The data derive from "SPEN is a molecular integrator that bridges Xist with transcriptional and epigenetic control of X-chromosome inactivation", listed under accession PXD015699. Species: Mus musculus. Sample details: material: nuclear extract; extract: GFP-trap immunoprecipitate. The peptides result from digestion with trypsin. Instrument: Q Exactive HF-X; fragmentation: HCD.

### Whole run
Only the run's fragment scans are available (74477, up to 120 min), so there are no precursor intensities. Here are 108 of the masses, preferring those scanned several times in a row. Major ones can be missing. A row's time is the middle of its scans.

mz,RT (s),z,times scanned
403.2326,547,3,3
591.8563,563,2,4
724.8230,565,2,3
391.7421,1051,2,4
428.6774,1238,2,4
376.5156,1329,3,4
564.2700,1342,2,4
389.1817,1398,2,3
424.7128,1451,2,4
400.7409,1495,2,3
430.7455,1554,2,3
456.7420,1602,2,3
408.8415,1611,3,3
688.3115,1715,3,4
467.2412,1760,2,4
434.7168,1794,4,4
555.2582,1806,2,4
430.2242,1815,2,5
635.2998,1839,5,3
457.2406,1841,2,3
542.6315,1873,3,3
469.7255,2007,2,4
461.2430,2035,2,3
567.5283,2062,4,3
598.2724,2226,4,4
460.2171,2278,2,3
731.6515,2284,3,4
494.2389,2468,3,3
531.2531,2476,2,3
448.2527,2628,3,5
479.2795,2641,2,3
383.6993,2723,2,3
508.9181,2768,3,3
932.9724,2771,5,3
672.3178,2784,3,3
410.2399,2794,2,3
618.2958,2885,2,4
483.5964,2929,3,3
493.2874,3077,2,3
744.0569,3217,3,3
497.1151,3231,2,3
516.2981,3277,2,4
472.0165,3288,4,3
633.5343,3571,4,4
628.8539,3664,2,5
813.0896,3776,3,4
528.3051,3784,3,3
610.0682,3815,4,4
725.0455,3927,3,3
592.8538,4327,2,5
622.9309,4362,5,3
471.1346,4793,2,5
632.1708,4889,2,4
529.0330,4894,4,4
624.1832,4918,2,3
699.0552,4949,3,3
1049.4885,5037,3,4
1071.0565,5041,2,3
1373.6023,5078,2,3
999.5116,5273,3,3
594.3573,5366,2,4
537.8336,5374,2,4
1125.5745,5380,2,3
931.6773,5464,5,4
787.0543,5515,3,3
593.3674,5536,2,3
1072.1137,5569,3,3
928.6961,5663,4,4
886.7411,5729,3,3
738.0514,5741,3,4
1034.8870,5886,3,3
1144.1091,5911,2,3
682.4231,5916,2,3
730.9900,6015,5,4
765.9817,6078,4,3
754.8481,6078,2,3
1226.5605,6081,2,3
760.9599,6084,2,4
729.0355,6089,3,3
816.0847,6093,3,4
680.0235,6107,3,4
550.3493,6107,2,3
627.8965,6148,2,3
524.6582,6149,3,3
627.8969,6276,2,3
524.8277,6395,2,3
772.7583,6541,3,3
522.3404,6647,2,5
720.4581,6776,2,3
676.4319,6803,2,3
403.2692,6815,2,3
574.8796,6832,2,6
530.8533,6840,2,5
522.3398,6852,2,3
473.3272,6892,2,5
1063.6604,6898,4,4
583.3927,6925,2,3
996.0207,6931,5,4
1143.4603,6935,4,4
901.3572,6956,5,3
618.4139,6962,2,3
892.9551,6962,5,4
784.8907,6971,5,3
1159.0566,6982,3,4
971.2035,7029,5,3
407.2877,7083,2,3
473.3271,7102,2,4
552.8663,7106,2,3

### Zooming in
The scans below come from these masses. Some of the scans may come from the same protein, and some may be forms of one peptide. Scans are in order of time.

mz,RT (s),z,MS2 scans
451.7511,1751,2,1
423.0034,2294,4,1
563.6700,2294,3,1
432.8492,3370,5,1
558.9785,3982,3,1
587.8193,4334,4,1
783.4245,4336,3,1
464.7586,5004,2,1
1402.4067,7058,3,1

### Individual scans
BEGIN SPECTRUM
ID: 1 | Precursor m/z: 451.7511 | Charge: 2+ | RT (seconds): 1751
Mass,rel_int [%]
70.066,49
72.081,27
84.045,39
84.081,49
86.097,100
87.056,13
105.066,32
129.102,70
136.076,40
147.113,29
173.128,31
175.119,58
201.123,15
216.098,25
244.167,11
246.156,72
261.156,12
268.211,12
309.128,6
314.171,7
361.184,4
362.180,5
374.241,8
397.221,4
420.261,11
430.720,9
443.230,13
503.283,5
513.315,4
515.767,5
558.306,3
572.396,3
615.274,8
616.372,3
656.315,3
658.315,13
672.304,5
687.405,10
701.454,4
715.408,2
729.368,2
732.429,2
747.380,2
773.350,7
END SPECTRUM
First choice: SQALELNK
Reliability: high, 99%
From: E3 ubiquitin-protein ligase BRE1B (Rnf40, Q3U319)
Marked peaks:
| m/z | ion |
|---|---|
| 84.045 | imm(E-18) |
| 84.081 | imm(K-17) |
| 86.097 | imm(L/I) |
| 87.056 | imm(N) |
| 129.102 | y1-18 |
| 147.113 | y1 |
| 216.098 | b2 |
| 261.156 | y2 |
| 314.171 | int ALE |
| 374.241 | y3 |
| 503.283 | y4 |
| 616.372 | y5 |
| 687.405 | y6 |

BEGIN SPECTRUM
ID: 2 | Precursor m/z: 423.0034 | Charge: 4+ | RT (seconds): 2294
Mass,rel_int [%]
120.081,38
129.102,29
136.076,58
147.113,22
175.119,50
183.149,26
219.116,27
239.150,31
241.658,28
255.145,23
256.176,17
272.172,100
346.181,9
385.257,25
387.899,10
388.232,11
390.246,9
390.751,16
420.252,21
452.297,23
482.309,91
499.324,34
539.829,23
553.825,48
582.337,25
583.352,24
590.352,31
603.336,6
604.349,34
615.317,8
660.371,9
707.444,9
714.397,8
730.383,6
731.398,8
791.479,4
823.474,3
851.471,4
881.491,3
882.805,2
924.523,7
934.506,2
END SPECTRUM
First choice: VRPVLSRPGSGTPLPR
Reliability: high, 99%
From: MISP family member 3 (Misp3, A0A087WQ89)
Marked peaks:
| m/z | ion |
|---|---|
| 120.081 | b2-17(2+) |
| 175.119 | y1 |
| 239.150 | b2-17 |
| 241.658 | y4(2+) |
| 255.145 | y2-17 |
| 256.176 | b2 |
| 272.172 | y2 |
| 385.257 | y3 |
| 452.297 | b4 |
| 482.309 | y4 |
| 553.825 | b11(2+) |
| 583.352 | y5 |
| 604.349 | b12(2+) |
| 660.371 | y13-17(2+) |
| 881.491 | y9 |

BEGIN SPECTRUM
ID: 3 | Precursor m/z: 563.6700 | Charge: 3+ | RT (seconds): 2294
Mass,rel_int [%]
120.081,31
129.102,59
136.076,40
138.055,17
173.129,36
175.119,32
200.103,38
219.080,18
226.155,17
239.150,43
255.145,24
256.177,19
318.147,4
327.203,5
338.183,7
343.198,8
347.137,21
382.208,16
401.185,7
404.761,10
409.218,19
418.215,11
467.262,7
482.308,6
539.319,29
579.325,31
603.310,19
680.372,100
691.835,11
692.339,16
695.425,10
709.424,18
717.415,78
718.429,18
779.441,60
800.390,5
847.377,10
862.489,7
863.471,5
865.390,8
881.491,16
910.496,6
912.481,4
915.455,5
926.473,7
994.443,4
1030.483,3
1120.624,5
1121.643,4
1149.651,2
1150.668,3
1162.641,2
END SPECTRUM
Same neutral mass as scan 2, in a different charge state and at about the same time. Shared peaks include scan 2's b2, y1, y4 and y9.
First choice: VRPVLSRPGSGTPLPR
Reliability: fairly high, 90%
From: MISP family member 3 (Misp3, A0A087WQ89)
Marked peaks:
| m/z | ion |
|---|---|
| 120.081 | b2-17(2+) |
| 175.119 | y1 |
| 239.150 | b2-17 |
| 255.145 | y2-17 |
| 256.177 | b2 |
| 404.761 | b7(2+) |
| 482.308 | y4 |
| 709.424 | b14(2+) |
| 717.415 | y14(2+) |
| 863.471 | y9-18 |
| 881.491 | y9 |

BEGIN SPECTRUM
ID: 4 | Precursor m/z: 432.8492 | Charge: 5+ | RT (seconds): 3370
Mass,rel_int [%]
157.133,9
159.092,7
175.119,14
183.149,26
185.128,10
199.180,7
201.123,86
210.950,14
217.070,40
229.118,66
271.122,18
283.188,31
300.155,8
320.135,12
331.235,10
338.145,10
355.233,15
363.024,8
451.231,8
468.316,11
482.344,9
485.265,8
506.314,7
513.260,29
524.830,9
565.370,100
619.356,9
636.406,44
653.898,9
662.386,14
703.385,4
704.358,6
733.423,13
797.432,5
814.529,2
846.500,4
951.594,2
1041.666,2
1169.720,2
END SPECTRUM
First choice: MRPQMPIHQNLKELLAIK
Reliability: fairly high, 90%
From: Phosphatidylinositol-3-phosphate phosphatase MTMR1 (Mtmr1, Q9Z2C4)
Marked peaks:
| m/z | ion |
|---|---|
| 271.122 | b2-17 |
| 331.235 | y3 |
| 485.265 | a4 |
| 506.314 | y13(3+) |
| 513.260 | b4 |
| 653.898 | y11(2+) |
| 814.529 | y7 |
| 1041.666 | y9 |
| 1169.720 | y10 |

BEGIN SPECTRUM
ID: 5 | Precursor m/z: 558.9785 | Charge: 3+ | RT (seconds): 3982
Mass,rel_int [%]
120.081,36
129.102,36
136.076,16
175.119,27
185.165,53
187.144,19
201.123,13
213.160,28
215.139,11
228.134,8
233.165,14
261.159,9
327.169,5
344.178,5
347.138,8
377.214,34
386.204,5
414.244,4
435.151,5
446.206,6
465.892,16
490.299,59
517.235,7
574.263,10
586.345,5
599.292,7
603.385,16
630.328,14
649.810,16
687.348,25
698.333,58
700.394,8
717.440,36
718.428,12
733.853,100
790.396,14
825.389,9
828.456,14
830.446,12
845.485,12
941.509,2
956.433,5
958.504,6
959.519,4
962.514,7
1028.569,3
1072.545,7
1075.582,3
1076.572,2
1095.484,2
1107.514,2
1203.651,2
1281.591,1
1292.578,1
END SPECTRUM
First choice: KEQMISLQNLLTTR
Reliability: high, 99%
From: U3 small nucleolar RNA-associated protein 14 homolog A (Utp14a, Q640M1)
Marked peaks:
| m/z | ion |
|---|---|
| 175.119 | y1 |
| 377.214 | y3 |
| 386.204 | b3 |
| 414.244 | y7-18(2+) |
| 490.299 | y4 |
| 603.385 | y5 |
| 630.328 | b5 |
| 828.456 | y7-17 |
| 830.446 | b7 |
| 845.485 | y7 |
| 958.504 | b8 |
| 1028.569 | y9-17 |
| 1072.545 | b9 |

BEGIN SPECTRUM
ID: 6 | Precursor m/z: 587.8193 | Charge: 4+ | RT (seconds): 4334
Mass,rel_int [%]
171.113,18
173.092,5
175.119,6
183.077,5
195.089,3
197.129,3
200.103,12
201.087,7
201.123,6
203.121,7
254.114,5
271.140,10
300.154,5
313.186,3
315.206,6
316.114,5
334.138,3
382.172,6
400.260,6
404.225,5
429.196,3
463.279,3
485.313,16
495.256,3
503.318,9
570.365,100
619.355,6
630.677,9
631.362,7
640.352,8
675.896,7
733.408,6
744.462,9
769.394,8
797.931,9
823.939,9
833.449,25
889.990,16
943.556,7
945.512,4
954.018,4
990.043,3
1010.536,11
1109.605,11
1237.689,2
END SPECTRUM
First choice: AVEAAQLAEDLKVQLEHVQTR
Reliability: high, 99%
From: E3 ubiquitin-protein ligase BRE1B (Rnf40, Q3U319)
Marked peaks:
| m/z | ion |
|---|---|
| 171.113 | b2 |
| 175.119 | y1 |
| 271.140 | int AAQ |
| 300.154 | b3 |
| 313.186 | int AQL |
| 316.114 | int AED |
| 404.225 | y3 |
| 429.196 | int LAED |
| 619.355 | y10(2+) |
| 640.352 | y5 |
| 675.896 | y11(2+) |
| 733.408 | y12(2+) |
| 769.394 | y6 |
| 797.931 | y13(2+) |
| 833.449 | y14(2+) |
| 889.990 | y15(2+) |
| 945.512 | y16-17(2+) |
| 954.018 | y16(2+) |
| 1010.536 | y8 |
| 1109.605 | y9 |
| 1237.689 | y10 |

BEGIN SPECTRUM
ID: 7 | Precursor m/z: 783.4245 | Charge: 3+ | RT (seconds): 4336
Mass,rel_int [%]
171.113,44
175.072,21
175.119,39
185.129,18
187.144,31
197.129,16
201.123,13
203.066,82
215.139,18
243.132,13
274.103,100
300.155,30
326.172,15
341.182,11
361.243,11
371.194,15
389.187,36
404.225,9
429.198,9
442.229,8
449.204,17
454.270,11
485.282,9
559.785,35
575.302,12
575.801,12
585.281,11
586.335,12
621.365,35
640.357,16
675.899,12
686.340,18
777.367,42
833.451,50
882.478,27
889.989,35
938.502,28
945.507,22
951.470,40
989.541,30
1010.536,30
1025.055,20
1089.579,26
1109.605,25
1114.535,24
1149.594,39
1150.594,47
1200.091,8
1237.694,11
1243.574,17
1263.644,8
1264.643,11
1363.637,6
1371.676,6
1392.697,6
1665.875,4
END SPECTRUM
The same neutral mass as scan 6, at another charge and at about the same time. The peaks in common include that scan's y3, y5, y8, y9, y10, y11(2+), y14(2+) and y15(2+).
First choice: AVEAAQLAEDLKVQLEHVQTR
Reliability: high, 99%
From: E3 ubiquitin-protein ligase BRE1B (Rnf40, Q3U319)
Marked peaks:
| m/z | ion |
|---|---|
| 171.113 | b2 |
| 175.119 | y1 |
| 300.155 | b3 |
| 371.194 | b4 |
| 404.225 | y3 |
| 429.198 | int LAED |
| 442.229 | b5 |
| 485.282 | y4-18 |
| 640.357 | y5 |
| 675.899 | y11(2+) |
| 833.451 | y14(2+) |
| 882.478 | y7 |
| 889.989 | y15(2+) |
| 945.507 | y16-17(2+) |
| 989.541 | y17(2+) |
| 1010.536 | y8 |
| 1025.055 | y18(2+) |
| 1089.579 | y19(2+) |
| 1109.605 | y9 |
| 1237.694 | y10 |
| 1665.875 | y14 |
Likely co-fragmented peptide: SDALETLGFLNHYQM[Oxidation]KNPNGPYPYTLK (4+, m/z 782.64): b2 203.066, b3 274.103, y3 361.243, y5 621.365, y8 938.502, y10 1149.594, y11 1263.644

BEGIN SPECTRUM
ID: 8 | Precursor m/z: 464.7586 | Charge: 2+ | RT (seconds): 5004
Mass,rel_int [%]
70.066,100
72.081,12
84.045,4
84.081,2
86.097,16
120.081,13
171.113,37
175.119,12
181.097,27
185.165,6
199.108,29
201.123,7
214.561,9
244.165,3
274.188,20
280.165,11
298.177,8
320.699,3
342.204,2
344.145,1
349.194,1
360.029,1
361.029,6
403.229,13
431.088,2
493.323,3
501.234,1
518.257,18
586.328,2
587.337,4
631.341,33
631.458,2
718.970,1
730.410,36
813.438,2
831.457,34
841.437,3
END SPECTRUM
First choice: none found

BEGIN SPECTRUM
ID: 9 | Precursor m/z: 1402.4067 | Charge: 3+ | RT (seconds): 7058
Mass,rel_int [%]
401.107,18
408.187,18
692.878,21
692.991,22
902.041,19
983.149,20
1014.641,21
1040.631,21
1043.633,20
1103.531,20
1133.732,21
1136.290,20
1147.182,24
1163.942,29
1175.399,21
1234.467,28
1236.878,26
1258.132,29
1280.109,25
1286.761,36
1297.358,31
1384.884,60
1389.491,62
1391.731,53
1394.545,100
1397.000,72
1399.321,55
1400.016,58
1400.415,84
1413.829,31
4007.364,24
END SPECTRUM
First choice: unknown

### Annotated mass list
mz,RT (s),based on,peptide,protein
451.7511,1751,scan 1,SQALELNK,Rnf40
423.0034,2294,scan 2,VRPVLSRPGSGTPLPR,Misp3
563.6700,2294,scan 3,VRPVLSRPGSGTPLPR,Misp3
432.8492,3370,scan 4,MRPQMPIHQNLKELLAIK,Mtmr1
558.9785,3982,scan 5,KEQMISLQNLLTTR,Utp14a
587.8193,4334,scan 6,AVEAAQLAEDLKVQLEHVQTR,Rnf40
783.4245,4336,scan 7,AVEAAQLAEDLKVQLEHVQTR,Rnf40
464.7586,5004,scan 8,no label,-
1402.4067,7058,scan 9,no label,-

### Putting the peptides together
- Scans 1, 6 and 7: 2 peptides of E3 ubiquitin-protein ligase BRE1B (Rnf40, Q3U319). These scans cover residues 853-860 and 863-883 of its 1001 residues.